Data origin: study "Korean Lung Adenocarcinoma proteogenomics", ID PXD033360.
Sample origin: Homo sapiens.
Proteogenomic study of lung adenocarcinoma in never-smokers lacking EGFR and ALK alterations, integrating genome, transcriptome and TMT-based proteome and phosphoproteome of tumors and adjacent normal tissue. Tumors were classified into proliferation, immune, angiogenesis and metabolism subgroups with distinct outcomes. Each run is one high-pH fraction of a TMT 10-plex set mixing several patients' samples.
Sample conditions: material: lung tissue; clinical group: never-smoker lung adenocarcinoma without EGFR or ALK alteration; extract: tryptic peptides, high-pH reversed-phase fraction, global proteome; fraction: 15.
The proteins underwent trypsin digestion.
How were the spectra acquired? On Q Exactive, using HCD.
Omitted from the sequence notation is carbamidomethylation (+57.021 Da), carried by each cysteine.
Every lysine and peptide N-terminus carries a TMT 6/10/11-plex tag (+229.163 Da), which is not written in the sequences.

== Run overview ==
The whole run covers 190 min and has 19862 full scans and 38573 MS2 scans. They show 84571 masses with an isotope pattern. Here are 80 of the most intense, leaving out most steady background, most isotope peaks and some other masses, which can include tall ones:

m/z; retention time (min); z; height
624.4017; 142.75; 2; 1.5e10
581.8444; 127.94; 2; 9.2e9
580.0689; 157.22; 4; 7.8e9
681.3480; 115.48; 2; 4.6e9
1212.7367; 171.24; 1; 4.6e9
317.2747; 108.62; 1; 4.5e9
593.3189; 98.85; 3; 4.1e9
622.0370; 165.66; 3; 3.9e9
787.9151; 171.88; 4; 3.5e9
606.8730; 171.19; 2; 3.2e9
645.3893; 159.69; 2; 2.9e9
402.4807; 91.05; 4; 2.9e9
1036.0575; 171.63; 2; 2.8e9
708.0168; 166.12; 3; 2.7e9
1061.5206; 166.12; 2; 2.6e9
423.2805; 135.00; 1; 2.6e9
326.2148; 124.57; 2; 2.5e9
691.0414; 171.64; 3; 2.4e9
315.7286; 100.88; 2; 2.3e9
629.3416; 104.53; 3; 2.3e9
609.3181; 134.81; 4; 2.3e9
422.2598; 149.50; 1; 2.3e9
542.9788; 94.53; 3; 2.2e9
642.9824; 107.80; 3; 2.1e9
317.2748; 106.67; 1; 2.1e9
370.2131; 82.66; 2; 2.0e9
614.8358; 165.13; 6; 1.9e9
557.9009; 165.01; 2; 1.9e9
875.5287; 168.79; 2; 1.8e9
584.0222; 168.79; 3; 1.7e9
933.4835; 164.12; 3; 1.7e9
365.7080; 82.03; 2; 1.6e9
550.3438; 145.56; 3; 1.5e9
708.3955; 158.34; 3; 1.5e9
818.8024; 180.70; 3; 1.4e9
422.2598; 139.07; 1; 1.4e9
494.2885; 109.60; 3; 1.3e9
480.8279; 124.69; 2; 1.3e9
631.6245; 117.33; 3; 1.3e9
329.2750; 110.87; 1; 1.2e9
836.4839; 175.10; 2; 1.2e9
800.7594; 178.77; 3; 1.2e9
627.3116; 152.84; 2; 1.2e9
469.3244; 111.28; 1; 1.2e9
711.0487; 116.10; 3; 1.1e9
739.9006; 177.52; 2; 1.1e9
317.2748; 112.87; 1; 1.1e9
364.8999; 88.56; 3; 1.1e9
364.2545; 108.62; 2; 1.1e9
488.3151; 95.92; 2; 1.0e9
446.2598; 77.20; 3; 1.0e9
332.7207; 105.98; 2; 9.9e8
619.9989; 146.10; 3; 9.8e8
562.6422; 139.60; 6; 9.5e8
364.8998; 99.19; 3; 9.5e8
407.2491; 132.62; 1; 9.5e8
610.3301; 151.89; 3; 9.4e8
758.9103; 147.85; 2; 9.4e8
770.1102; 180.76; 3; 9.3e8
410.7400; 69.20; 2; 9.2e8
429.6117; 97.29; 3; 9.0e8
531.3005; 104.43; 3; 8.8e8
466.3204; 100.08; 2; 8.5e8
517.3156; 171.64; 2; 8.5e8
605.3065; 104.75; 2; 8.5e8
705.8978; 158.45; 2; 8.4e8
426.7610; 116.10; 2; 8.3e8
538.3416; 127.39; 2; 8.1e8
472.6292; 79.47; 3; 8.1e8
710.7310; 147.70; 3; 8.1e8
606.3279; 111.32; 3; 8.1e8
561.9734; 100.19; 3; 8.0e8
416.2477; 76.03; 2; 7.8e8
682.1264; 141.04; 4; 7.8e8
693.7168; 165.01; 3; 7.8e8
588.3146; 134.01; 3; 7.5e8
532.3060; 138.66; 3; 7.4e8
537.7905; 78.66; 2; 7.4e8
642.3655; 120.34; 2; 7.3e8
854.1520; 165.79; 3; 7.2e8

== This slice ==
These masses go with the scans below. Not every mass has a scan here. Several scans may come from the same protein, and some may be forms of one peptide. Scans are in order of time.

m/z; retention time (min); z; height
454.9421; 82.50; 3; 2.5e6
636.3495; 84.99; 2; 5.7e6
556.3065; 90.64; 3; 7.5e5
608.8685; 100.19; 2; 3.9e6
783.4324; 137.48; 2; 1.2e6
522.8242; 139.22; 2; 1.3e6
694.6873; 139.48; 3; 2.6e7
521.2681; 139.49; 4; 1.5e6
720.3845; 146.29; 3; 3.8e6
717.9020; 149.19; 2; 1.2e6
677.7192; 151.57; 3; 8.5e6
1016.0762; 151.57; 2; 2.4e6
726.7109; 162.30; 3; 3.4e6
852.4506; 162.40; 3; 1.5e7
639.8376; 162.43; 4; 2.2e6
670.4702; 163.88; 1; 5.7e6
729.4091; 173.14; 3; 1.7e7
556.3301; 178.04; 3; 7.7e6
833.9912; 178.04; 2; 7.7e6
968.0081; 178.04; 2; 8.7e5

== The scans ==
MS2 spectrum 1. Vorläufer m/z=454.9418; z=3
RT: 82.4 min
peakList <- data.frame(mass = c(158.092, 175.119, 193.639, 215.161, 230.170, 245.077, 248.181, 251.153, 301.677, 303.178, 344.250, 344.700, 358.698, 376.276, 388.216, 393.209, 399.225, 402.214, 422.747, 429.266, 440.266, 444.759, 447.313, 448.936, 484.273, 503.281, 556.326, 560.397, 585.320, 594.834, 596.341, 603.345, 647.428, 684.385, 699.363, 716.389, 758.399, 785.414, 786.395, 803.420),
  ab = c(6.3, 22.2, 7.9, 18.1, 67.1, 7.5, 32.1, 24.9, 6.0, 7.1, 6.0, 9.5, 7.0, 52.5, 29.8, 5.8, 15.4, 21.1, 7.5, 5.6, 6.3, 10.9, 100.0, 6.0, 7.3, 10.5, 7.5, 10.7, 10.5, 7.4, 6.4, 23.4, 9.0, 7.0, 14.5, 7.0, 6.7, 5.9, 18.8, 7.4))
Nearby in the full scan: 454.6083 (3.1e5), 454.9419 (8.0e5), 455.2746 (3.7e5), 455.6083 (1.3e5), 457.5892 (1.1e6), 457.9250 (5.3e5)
Possible sequences:
1. RDTNSIAK (99%)
Source protein: Syntaxin-11 (STX11, O75558)
Peak annotations: {"b(1)²⁺": 193.64, "tag ion": 230.17, "b(2)²⁺": 251.15, "b(3)²⁺": 301.68, "b(4)²⁺": 358.70, "y(1)": 376.28, "b(5)-H2O²⁺": 393.21, "b(5)²⁺": 402.21, "y(2)": 447.31, "p-H2O³⁺": 448.94, "b(2)-NH3": 484.27, "y(3)": 560.40, "b(3)-NH3": 585.32, "y(4)": 647.43, "b(4)-NH3": 699.36, "b(4)": 716.39, "b(5)-H2O": 785.41, "b(5)-NH3": 786.40, "b(5)": 803.42}

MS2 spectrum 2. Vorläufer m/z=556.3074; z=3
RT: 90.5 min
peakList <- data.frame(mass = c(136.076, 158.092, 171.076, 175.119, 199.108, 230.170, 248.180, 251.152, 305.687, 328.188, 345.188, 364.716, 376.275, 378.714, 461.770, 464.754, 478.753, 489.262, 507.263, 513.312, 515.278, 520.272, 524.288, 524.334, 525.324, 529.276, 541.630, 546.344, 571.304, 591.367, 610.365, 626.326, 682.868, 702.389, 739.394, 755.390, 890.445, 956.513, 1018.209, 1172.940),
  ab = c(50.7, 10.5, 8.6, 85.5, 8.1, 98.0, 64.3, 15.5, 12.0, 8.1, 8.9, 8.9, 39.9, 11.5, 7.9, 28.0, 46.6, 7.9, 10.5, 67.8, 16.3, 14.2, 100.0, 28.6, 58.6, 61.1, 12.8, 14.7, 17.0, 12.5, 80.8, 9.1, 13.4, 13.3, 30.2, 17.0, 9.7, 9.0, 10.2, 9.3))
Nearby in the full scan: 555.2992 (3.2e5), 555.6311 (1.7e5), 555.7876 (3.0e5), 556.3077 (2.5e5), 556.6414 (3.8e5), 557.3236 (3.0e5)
Possible sequences:
1. DRSPAAETPPLQR (99%)
Source protein: Epidermal growth factor receptor kinase substrate 8-like protein 1 (EPS8L1, Q8TE68)
Peak annotations: {"y(1)-NH3": 158.09, "y(1)": 175.12, "internal TP": 199.11, "tag ion": 230.17, "b(2)²⁺": 251.15, "y(5)²⁺": 305.69, "b(5)²⁺": 378.71, "b(7)²⁺": 478.75, "y(4)": 513.31, "b(8)-H2O²⁺": 520.27, "b(8)²⁺": 529.28, "b(3)-NH3": 571.30, "y(5)": 610.37, "b(10)²⁺": 626.33, "b(11)²⁺": 682.87, "b(5)-NH3": 739.39}

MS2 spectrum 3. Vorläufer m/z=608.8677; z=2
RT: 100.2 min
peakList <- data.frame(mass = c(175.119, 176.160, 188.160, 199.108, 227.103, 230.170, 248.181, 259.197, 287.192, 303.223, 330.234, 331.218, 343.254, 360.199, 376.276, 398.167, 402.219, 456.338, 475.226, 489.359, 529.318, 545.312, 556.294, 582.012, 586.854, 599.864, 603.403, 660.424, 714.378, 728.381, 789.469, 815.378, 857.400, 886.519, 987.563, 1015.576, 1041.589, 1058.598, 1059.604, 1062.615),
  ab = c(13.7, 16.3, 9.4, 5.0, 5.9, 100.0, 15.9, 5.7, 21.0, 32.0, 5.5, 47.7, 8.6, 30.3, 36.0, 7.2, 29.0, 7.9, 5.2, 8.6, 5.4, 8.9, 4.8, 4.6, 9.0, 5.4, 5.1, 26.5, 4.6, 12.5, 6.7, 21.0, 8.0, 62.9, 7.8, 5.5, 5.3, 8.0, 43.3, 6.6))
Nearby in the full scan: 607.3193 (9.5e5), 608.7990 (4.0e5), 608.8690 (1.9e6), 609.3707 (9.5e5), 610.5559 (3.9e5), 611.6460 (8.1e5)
Possible sequences:
1. TPEGNIK (99%)
Source protein: Phospholipid-transporting ATPase IC (ATP8B1, O43520)
Peak annotations: {"tag ion": 230.17, "a(1)": 303.22, "b(1)": 331.22, "y(1)": 376.28, "internal PEGN": 398.17, "y(2)": 489.36, "a(3)": 529.32, "p-H2O²⁺": 599.86, "y(3)": 603.40, "y(4)": 660.42, "b(5)": 728.38, "y(5)": 789.47, "y(6)": 886.52}

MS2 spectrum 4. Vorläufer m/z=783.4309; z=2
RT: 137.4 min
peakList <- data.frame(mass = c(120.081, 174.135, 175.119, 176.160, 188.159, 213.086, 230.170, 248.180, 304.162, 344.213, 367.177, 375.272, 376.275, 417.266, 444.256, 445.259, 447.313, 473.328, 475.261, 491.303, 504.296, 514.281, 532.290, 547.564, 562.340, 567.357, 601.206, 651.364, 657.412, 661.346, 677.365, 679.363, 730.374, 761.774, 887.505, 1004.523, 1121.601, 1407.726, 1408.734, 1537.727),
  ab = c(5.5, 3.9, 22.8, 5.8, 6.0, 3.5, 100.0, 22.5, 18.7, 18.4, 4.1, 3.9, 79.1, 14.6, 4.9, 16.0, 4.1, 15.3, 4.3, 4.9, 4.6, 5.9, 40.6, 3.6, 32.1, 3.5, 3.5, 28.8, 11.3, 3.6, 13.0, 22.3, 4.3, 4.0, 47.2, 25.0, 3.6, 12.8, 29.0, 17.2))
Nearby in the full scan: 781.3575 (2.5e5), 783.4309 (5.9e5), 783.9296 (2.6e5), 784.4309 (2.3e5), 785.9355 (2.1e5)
Possible sequences:
1. NTSFPLDADK (99%)
Source protein: Phospholipid-transporting ATPase IC (ATP8B1, O43520)
Peak annotations: {"F immonium": 120.08, "tag ion": 230.17, "b(1)": 344.21, "y(1)": 376.28, "a(2)": 417.27, "y(6)²⁺": 444.26, "b(2)": 445.26, "y(2)": 491.30, "a(3)": 504.30, "b(3)-H2O": 514.28, "b(3)": 532.29, "y(3)": 562.34, "a(4)": 651.36, "b(4)-H2O": 661.35, "y(4)": 677.37, "b(4)": 679.36, "y(6)": 887.51, "b(7)": 1004.52, "y(8)": 1121.60}

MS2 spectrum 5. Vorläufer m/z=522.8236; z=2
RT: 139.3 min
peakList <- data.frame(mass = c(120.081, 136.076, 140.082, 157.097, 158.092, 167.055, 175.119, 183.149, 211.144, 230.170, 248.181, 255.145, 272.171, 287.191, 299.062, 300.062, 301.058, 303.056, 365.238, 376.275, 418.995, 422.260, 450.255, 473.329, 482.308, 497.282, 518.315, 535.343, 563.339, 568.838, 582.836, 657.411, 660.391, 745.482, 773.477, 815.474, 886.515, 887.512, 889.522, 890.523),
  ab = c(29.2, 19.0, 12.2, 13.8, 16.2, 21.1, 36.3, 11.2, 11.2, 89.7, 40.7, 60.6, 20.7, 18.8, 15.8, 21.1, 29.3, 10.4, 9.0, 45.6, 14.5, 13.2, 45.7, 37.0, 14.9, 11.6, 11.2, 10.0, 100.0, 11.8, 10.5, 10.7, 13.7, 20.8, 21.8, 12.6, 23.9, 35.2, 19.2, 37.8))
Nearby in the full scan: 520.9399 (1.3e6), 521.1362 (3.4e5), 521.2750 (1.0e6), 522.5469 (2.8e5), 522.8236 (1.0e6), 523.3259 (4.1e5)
Possible sequences:
1. GYLPLPR (99%)
Source protein: Choline/ethanolamine transporter FLVCR1 (FLVCR1, Q9Y5Y0)
Peak annotations: {"Y immonium": 136.08, "y(1)-NH3": 158.09, "y(1)": 175.12, "tag ion": 230.17, "y(2)-NH3": 255.15, "y(2)": 272.17, "b(1)": 287.19, "a(2)": 422.26, "b(2)": 450.26, "y(4)": 482.31, "a(3)": 535.34, "b(3)": 563.34, "b(4)": 660.39, "a(5)": 745.48, "b(5)": 773.48}

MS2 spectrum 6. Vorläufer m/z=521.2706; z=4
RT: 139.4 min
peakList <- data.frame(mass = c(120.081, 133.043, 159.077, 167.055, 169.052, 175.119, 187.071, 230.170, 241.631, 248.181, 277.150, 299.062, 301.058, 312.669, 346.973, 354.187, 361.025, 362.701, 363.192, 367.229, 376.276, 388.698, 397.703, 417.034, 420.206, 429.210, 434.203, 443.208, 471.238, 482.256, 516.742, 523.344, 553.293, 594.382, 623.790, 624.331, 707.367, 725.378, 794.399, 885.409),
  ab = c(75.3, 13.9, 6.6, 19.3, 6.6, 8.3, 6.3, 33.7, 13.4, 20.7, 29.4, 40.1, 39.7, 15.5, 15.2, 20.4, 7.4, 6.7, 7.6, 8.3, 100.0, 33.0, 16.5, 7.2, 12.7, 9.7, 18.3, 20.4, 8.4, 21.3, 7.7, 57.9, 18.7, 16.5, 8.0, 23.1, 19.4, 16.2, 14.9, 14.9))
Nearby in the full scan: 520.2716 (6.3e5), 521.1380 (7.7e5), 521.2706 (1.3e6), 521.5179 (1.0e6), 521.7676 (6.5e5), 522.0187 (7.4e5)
Possible sequences:
1. HDAATCFVDAGNAFK (90%)
Source protein: Alpha-soluble NSF attachment protein (NAPA, P54920)
Peak annotations: {"F immonium": 120.08, "C(cam) immonium": 133.04, "internal DA-CO": 159.08, "internal DA": 187.07, "tag ion": 230.17, "b(2)²⁺": 241.63, "b(3)²⁺": 277.15, "b(4)²⁺": 312.67, "b(5)-H2O²⁺": 354.19, "b(5)²⁺": 363.19, "b(1)": 367.23, "y(1)": 376.28, "b(6)-H2O²⁺": 434.20, "b(6)²⁺": 443.21, "b(2)": 482.26, "b(7)²⁺": 516.74, "y(2)": 523.34, "b(3)": 553.29, "y(3)": 594.38, "b(9)²⁺": 623.79, "b(4)": 624.33, "b(5)-H2O": 707.37, "b(5)": 725.38, "b(6)": 885.41}

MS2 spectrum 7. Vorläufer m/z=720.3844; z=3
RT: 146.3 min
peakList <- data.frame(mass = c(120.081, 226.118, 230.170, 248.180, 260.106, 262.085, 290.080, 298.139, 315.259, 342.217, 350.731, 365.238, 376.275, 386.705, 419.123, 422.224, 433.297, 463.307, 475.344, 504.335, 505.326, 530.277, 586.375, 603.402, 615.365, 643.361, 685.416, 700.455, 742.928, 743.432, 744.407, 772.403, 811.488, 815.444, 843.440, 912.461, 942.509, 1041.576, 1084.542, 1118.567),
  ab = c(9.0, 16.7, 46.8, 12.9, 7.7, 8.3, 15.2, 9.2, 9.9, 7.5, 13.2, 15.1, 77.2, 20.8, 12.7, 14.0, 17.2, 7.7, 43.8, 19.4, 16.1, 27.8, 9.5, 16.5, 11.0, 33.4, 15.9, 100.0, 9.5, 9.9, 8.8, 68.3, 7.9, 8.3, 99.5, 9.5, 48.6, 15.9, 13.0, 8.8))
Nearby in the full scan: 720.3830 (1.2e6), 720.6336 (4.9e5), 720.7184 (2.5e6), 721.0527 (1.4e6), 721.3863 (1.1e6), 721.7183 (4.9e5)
Possible sequences:
1. GENLEAVVCEEPQVK (99%)
Source protein: CD99 antigen-like protein 2 (CD99L2, Q8TCZ2)
Peak annotations: {"internal PQ": 226.12, "tag ion": 230.17, "internal VC": 260.11, "internal CE-CO": 262.09, "internal CE": 290.08, "y(4)-NH3²⁺": 342.22, "y(4)²⁺": 350.73, "y(1)": 376.28, "internal CEE": 419.12, "y(2)": 475.34, "b(3)": 530.28, "y(3)-NH3": 586.38, "y(3)": 603.40, "a(4)": 615.37, "b(4)": 643.36, "y(4)": 700.46, "a(5)": 744.41, "b(5)": 772.40, "y(5)-H2O": 811.49, "y(12)²⁺": 815.44, "b(6)": 843.44, "b(7)": 942.51, "b(8)": 1041.58, "y(7)": 1118.57}

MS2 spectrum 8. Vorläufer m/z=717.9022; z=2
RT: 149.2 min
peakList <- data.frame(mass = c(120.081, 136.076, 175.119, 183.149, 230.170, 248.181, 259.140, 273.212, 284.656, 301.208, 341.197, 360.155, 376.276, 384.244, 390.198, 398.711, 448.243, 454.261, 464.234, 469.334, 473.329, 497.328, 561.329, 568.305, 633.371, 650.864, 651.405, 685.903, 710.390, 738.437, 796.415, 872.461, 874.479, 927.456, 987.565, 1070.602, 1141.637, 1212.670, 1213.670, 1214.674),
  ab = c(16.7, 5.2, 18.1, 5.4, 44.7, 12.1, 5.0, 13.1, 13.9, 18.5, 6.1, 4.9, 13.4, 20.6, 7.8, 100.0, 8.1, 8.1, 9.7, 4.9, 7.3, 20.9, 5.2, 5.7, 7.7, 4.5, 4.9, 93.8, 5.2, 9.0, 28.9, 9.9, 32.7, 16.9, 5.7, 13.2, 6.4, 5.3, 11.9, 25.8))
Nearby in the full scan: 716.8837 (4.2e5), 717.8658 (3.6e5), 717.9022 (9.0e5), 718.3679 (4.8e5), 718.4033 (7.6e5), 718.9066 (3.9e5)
Possible sequences:
1. AM(+15.99)LPGSPLFTR (99%)
Source protein: RelA-associated inhibitor (PPP1R13L, Q8WUF5)
Peak annotations: {"F immonium": 120.08, "y(1)": 175.12, "tag ion": 230.17, "y(2)-NH3": 259.14, "a(1)": 273.21, "b(1)": 301.21, "b(2)-CH4SO": 384.24, "b(2)": 448.24, "b(3)-CH4SO": 497.33, "b(3)": 561.33, "y(5)": 633.37, "b(5)-CH4SO": 651.41, "p-CH4SO²⁺": 685.90, "b(6)-CH4SO": 738.44, "y(8)": 874.48, "y(9)": 987.57, "y(10)-CH4SO": 1070.60, "b(9)-H2O": 1141.64}

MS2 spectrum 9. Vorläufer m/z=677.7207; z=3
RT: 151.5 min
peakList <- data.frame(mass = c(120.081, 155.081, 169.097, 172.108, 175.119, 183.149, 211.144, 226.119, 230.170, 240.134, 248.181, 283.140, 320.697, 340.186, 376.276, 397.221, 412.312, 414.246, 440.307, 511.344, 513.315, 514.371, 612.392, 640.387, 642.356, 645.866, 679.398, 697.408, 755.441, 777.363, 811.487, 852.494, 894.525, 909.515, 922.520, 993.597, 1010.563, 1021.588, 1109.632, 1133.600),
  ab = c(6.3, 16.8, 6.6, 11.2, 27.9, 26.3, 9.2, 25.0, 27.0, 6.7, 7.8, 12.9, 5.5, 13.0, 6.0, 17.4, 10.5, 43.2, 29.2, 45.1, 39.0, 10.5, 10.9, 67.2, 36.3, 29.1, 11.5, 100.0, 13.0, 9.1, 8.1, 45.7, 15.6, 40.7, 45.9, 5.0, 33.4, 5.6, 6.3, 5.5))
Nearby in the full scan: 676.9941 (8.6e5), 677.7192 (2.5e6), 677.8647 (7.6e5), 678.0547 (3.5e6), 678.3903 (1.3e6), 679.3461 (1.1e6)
Possible sequences:
1. PLAEGPQVTGPIEVPAAR (99%)
Source protein: Cysteine-rich protein 2 (CRIP2, P52943)
Peak annotations: {"internal GP": 155.08, "internal PA": 169.10, "y(1)": 175.12, "internal PI-CO": 183.15, "internal PI": 211.14, "internal PQ": 226.12, "tag ion": 230.17, "internal PAA": 240.13, "internal GPQ": 283.14, "internal PIE": 340.19, "y(4)-NH3": 397.22, "a(2)": 412.31, "y(4)": 414.25, "b(2)": 440.31, "b(3)": 511.34, "y(5)": 513.32, "a(4)": 612.39, "b(4)": 640.39, "y(6)": 642.36, "b(5)-H2O": 679.40, "b(5)": 697.41, "y(7)": 755.44, "y(8)": 852.49, "a(7)": 894.53, "y(9)": 909.52, "b(7)": 922.52, "a(8)": 993.60, "y(10)": 1010.56, "b(8)": 1021.59, "y(11)": 1109.63}

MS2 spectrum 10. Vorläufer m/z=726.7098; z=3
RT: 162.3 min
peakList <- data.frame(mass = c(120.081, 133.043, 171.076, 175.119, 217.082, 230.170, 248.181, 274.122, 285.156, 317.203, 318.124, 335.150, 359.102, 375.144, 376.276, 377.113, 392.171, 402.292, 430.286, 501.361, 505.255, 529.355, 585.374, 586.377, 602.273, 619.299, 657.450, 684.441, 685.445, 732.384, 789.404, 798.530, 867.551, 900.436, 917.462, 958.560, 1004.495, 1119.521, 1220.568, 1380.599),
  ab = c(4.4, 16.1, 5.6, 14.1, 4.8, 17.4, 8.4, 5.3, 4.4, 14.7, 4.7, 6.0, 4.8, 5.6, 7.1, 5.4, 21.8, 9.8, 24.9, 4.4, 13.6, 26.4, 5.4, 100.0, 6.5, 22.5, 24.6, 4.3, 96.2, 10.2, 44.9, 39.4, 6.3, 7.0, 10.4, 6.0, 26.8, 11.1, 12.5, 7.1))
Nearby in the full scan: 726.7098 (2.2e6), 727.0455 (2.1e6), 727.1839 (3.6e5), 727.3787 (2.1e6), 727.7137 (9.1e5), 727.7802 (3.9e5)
Possible sequences:
1. SIVGVLCTDSQGLNLGCR (99%)
Source protein: Ragulator complex protein LAMTOR5 (LAMTOR5, O43504)
Peak annotations: {"C(cam) immonium": 133.04, "y(1)": 175.12, "internal TD": 217.08, "tag ion": 230.17, "internal LC": 274.12, "internal GLN": 285.16, "b(1)": 317.20, "y(2)-NH3": 318.12, "y(2)": 335.15, "internal CTD-H2O": 359.10, "y(3)-NH3": 375.14, "internal CTD": 377.11, "y(3)": 392.17, "a(2)": 402.29, "b(2)": 430.29, "a(3)": 501.36, "y(4)": 505.26, "b(3)": 529.36, "b(4)": 586.38, "y(5)-NH3": 602.27, "y(5)": 619.30, "a(5)": 657.45, "b(5)": 685.45, "y(6)": 732.38, "y(7)": 789.40, "b(6)": 798.53, "y(8)-NH3": 900.44, "y(8)": 917.46, "b(7)": 958.56, "y(9)": 1004.50, "y(10)": 1119.52, "y(11)": 1220.57, "y(12)": 1380.60}

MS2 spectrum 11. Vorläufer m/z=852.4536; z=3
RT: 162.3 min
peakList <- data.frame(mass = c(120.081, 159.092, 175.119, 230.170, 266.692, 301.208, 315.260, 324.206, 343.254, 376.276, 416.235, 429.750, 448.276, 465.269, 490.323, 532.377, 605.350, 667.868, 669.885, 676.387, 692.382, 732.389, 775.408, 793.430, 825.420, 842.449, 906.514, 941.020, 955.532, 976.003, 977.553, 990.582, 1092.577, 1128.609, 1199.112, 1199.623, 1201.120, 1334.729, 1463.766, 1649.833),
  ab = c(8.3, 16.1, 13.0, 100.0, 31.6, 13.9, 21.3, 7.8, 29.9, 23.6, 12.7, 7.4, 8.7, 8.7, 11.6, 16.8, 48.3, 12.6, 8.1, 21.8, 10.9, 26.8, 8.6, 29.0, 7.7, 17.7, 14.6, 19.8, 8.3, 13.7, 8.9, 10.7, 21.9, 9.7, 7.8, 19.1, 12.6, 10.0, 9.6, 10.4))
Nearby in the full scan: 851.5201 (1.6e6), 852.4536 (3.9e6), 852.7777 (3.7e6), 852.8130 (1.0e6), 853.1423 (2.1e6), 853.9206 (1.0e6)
Possible sequences:
1. LFDSTIADEGTWTLEDRK (99%)
Source protein: NudC domain-containing protein 2 (NUDCD2, Q8WVJ2)
Peak annotations: {"F immonium": 120.08, "W immonium": 159.09, "tag ion": 230.17, "y(2)²⁺": 266.69, "a(1)": 315.26, "y(3)²⁺": 324.21, "b(1)": 343.25, "y(1)": 376.28, "b(2)": 490.32, "y(2)": 532.38, "b(3)": 605.35, "y(9)²⁺": 667.87, "b(4)": 692.38, "y(10)²⁺": 732.39, "b(5)": 793.43, "y(12)²⁺": 825.42, "b(6)": 906.51, "y(15)²⁺": 976.00, "b(7)": 977.55, "y(6)": 990.58, "b(8)": 1092.58, "y(9)": 1334.73, "y(10)": 1463.77, "y(12)": 1649.83}

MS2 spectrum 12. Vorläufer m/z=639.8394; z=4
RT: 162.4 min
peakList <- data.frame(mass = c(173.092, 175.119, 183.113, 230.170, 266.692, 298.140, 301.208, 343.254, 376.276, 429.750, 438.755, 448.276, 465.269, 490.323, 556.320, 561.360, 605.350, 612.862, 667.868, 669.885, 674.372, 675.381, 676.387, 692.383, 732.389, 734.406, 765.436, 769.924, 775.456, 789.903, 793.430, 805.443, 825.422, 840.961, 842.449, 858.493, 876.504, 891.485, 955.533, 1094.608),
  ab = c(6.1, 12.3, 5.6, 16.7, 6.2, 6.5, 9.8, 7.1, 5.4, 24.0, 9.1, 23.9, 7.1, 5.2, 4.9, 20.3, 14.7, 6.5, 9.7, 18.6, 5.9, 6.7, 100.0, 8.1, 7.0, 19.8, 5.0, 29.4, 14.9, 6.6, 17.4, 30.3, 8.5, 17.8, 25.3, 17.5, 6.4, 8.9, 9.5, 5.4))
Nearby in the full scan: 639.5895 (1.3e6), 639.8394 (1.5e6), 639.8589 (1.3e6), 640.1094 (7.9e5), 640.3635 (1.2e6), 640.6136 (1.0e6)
Possible sequences:
1. LFDSTIADEGTWTLEDRK via the M+1 peak (99%)
Source protein: NudC domain-containing protein 2 (NUDCD2, Q8WVJ2)
Peak annotations: {"tag ion": 230.17, "y(2)²⁺": 266.69, "b(1)": 343.25, "y(1)": 376.28, "b(2)": 490.32, "b(3)": 605.35, "y(9)²⁺": 667.87, "b(4)-H2O": 674.37, "b(4)-H2O isotope": 675.38, "b(4)": 692.38, "y(10)²⁺": 732.39, "a(5)": 765.44, "y(11)²⁺": 789.90, "b(5)": 793.43, "y(12)²⁺": 825.42}

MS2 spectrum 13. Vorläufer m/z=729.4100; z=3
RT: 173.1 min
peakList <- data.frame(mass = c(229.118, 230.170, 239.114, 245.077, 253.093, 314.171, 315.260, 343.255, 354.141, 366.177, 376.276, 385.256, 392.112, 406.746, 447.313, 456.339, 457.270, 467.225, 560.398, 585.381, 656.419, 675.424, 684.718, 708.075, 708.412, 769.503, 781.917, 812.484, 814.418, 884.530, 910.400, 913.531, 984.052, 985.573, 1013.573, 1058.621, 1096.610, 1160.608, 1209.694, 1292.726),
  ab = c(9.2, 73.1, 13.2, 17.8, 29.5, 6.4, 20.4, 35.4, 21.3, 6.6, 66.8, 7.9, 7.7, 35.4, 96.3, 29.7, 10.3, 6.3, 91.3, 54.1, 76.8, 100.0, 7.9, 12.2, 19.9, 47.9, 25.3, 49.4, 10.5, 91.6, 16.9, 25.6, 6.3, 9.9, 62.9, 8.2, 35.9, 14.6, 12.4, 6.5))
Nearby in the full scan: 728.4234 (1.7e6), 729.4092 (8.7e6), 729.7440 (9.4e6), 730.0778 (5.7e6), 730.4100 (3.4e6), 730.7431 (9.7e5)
Possible sequences:
1. LLEALDEM(+15.99)LTHDIAK (99%)
Source protein: EH domain-containing protein 2 (EHD2, Q9NZN4)
Peak annotations: {"internal LD": 229.12, "tag ion": 230.17, "internal TH": 239.11, "internal DE": 245.08, "internal HD": 253.09, "internal LEA": 314.17, "a(1)": 315.26, "b(1)": 343.26, "internal THD": 354.14, "internal HDI": 366.18, "y(1)": 376.28, "internal DEM(+15.99)": 392.11, "y(5)²⁺": 406.75, "y(2)": 447.31, "b(2)": 456.34, "y(6)²⁺": 457.27, "internal LTHD": 467.23, "y(3)": 560.40, "b(3)": 585.38, "b(4)": 656.42, "y(4)": 675.42, "p-CH4SO³⁺": 708.08, "p-CH4SO³⁺ isotope": 708.41, "b(5)": 769.50, "y(5)": 812.48, "b(6)": 884.53, "y(6)": 913.53, "a(7)": 985.57, "b(7)": 1013.57, "b(8)-CH4SO": 1096.61, "b(8)": 1160.61, "b(9)-CH4SO": 1209.69}

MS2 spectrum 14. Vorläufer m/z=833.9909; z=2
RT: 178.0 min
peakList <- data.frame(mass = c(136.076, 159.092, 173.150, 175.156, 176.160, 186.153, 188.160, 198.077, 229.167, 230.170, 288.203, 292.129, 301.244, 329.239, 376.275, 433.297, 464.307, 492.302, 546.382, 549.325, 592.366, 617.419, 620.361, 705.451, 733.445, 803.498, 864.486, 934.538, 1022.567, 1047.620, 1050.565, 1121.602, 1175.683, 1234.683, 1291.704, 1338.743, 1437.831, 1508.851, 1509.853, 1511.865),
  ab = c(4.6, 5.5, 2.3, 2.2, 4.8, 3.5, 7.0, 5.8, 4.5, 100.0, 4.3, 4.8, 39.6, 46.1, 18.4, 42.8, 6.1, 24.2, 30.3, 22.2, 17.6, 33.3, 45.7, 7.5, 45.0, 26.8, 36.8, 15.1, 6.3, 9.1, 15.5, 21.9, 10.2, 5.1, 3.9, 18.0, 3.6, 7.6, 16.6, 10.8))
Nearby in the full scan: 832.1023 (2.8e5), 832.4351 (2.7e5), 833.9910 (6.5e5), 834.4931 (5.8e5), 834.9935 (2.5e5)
Possible sequences:
1. VYGALMWALGK (99%)
Source protein: EH domain-containing protein 2 (EHD2, Q9NZN4)
Peak annotations: {"Y immonium": 136.08, "W immonium": 159.09, "tag ion": 230.17, "internal YGA": 292.13, "a(1)": 301.24, "b(1)": 329.24, "y(1)": 376.28, "y(2)": 433.30, "a(2)": 464.31, "b(2)": 492.30, "y(3)": 546.38, "b(3)": 549.33, "a(4)": 592.37, "y(4)": 617.42, "b(4)": 620.36, "a(5)": 705.45, "b(5)": 733.45, "y(5)": 803.50, "b(6)": 864.49, "y(6)": 934.54, "a(7)": 1022.57, "y(7)": 1047.62, "b(7)": 1050.57, "b(8)": 1121.60, "y(9)": 1175.68, "b(9)": 1234.68, "b(10)": 1291.70, "y(10)": 1338.74}

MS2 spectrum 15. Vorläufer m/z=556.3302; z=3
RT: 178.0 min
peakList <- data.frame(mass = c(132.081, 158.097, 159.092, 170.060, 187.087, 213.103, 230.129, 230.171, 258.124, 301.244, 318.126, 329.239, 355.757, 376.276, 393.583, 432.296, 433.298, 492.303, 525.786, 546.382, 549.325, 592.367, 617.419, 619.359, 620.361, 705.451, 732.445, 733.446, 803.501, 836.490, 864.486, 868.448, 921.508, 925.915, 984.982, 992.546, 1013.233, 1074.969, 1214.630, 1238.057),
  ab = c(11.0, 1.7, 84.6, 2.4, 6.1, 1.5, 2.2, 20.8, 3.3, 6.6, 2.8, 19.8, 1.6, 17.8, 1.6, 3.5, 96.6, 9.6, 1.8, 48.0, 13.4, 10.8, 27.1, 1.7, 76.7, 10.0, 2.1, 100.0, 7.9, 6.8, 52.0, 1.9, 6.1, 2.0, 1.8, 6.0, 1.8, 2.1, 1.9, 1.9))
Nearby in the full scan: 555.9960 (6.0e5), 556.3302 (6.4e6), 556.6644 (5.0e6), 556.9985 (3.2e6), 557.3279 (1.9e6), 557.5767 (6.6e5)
The same neutral mass as scan 14, at another charge and at about the same time. Shared peaks include scan 14's b(4), b(5), b(6), y(1), y(2), y(3), y(4) and y(5).
Possible sequences:
1. VYGALMWALGK (99%)
Source protein: EH domain-containing protein 2 (EHD2, Q9NZN4)
Peak annotations: {"W immonium": 159.09, "internal WA-CO": 230.13, "tag ion": 230.17, "internal WA": 258.12, "a(1)": 301.24, "internal MW": 318.13, "b(1)": 329.24, "y(1)": 376.28, "y(2)": 433.30, "b(2)": 492.30, "y(3)": 546.38, "b(3)": 549.33, "a(4)": 592.37, "y(4)": 617.42, "b(4)": 620.36, "a(5)": 705.45, "b(5)": 733.45, "y(5)": 803.50, "a(6)": 836.49, "b(6)": 864.49}

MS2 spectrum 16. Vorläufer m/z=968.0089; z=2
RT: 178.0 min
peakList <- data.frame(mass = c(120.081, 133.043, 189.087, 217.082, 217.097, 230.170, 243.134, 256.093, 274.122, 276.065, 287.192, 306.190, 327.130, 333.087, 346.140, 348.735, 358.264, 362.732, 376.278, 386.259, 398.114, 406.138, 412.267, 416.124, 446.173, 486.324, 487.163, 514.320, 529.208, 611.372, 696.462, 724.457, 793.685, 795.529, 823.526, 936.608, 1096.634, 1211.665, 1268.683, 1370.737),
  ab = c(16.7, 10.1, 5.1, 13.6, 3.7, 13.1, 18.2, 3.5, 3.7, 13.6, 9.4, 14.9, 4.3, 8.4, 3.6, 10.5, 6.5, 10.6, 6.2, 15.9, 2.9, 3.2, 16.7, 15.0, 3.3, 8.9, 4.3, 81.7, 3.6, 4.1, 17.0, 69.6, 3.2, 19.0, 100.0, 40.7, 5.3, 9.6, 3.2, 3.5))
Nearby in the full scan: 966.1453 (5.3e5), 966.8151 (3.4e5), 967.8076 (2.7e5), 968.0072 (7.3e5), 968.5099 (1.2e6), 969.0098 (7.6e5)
Possible sequences:
1. GVQPLVICDGTAFSEL (99%)
Source protein: Bombesin receptor-activated protein C6orf89 (C6orf89, Q6UWU4)
Peak annotations: {"F immonium": 120.08, "C(cam) immonium": 133.04, "internal SE-CO": 189.09, "internal SE": 217.08, "tag ion": 230.17, "y(2)-H2O": 243.13, "internal IC": 274.12, "internal CD": 276.07, "b(1)": 287.19, "internal CDG": 333.09, "a(2)": 358.26, "b(2)": 386.26, "internal ICDG": 446.17, "a(3)": 486.32, "b(3)": 514.32, "b(4)": 611.37, "a(5)": 696.46, "b(5)": 724.46, "a(6)": 795.53, "b(6)": 823.53, "b(7)": 936.61, "b(8)": 1096.63, "b(9)": 1211.67, "b(10)": 1268.68}

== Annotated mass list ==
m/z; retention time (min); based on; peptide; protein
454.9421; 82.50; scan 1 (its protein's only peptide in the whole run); RDTNSIAK; STX11 (rests on one peptide)
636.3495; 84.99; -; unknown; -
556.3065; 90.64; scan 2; DRSPAAETPPLQR; EPS8L1
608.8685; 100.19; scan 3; TPEGNIK; ATP8B1
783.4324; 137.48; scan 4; NTSFPLDADK; ATP8B1
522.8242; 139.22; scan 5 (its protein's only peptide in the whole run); GYLPLPR; FLVCR1 (rests on one peptide)
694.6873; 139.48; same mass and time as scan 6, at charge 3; HDAATCFVDAGNAFK; NAPA
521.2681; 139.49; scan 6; HDAATCFVDAGNAFK; NAPA
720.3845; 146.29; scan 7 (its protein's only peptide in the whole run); GENLEAVVCEEPQVK; CD99L2 (rests on one peptide)
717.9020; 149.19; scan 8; AM(+15.99)LPGSPLFTR; PPP1R13L
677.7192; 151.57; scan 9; PLAEGPQVTGPIEVPAAR; CRIP2
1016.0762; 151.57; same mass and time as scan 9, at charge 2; PLAEGPQVTGPIEVPAAR; CRIP2
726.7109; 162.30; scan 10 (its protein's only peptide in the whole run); SIVGVLCTDSQGLNLGCR; LAMTOR5 (rests on one peptide)
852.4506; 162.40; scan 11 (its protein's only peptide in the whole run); LFDSTIADEGTWTLEDRK; NUDCD2 (rests on one peptide)
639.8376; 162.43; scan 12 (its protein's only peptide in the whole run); LFDSTIADEGTWTLEDRK via the M+1 peak; NUDCD2 (rests on one peptide)
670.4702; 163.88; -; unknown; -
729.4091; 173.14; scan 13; LLEALDEM(+15.99)LTHDIAK; EHD2
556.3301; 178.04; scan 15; VYGALMWALGK; EHD2
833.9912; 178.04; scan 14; VYGALMWALGK; EHD2
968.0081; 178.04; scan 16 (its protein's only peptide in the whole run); GVQPLVICDGTAFSEL; C6orf89 (rests on one peptide)

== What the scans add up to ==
- Scans 3 and 4: 2 peptides of Phospholipid-transporting ATPase IC (ATP8B1, O43520). These scans cover residues 283-292 and 609-615 of its 1251 residues.
- Scans 13, 14 and 15: 2 peptides of EH domain-containing protein 2 (EHD2, Q9NZN4). These scans cover residues 232-242 and 378-392 of its 543 residues.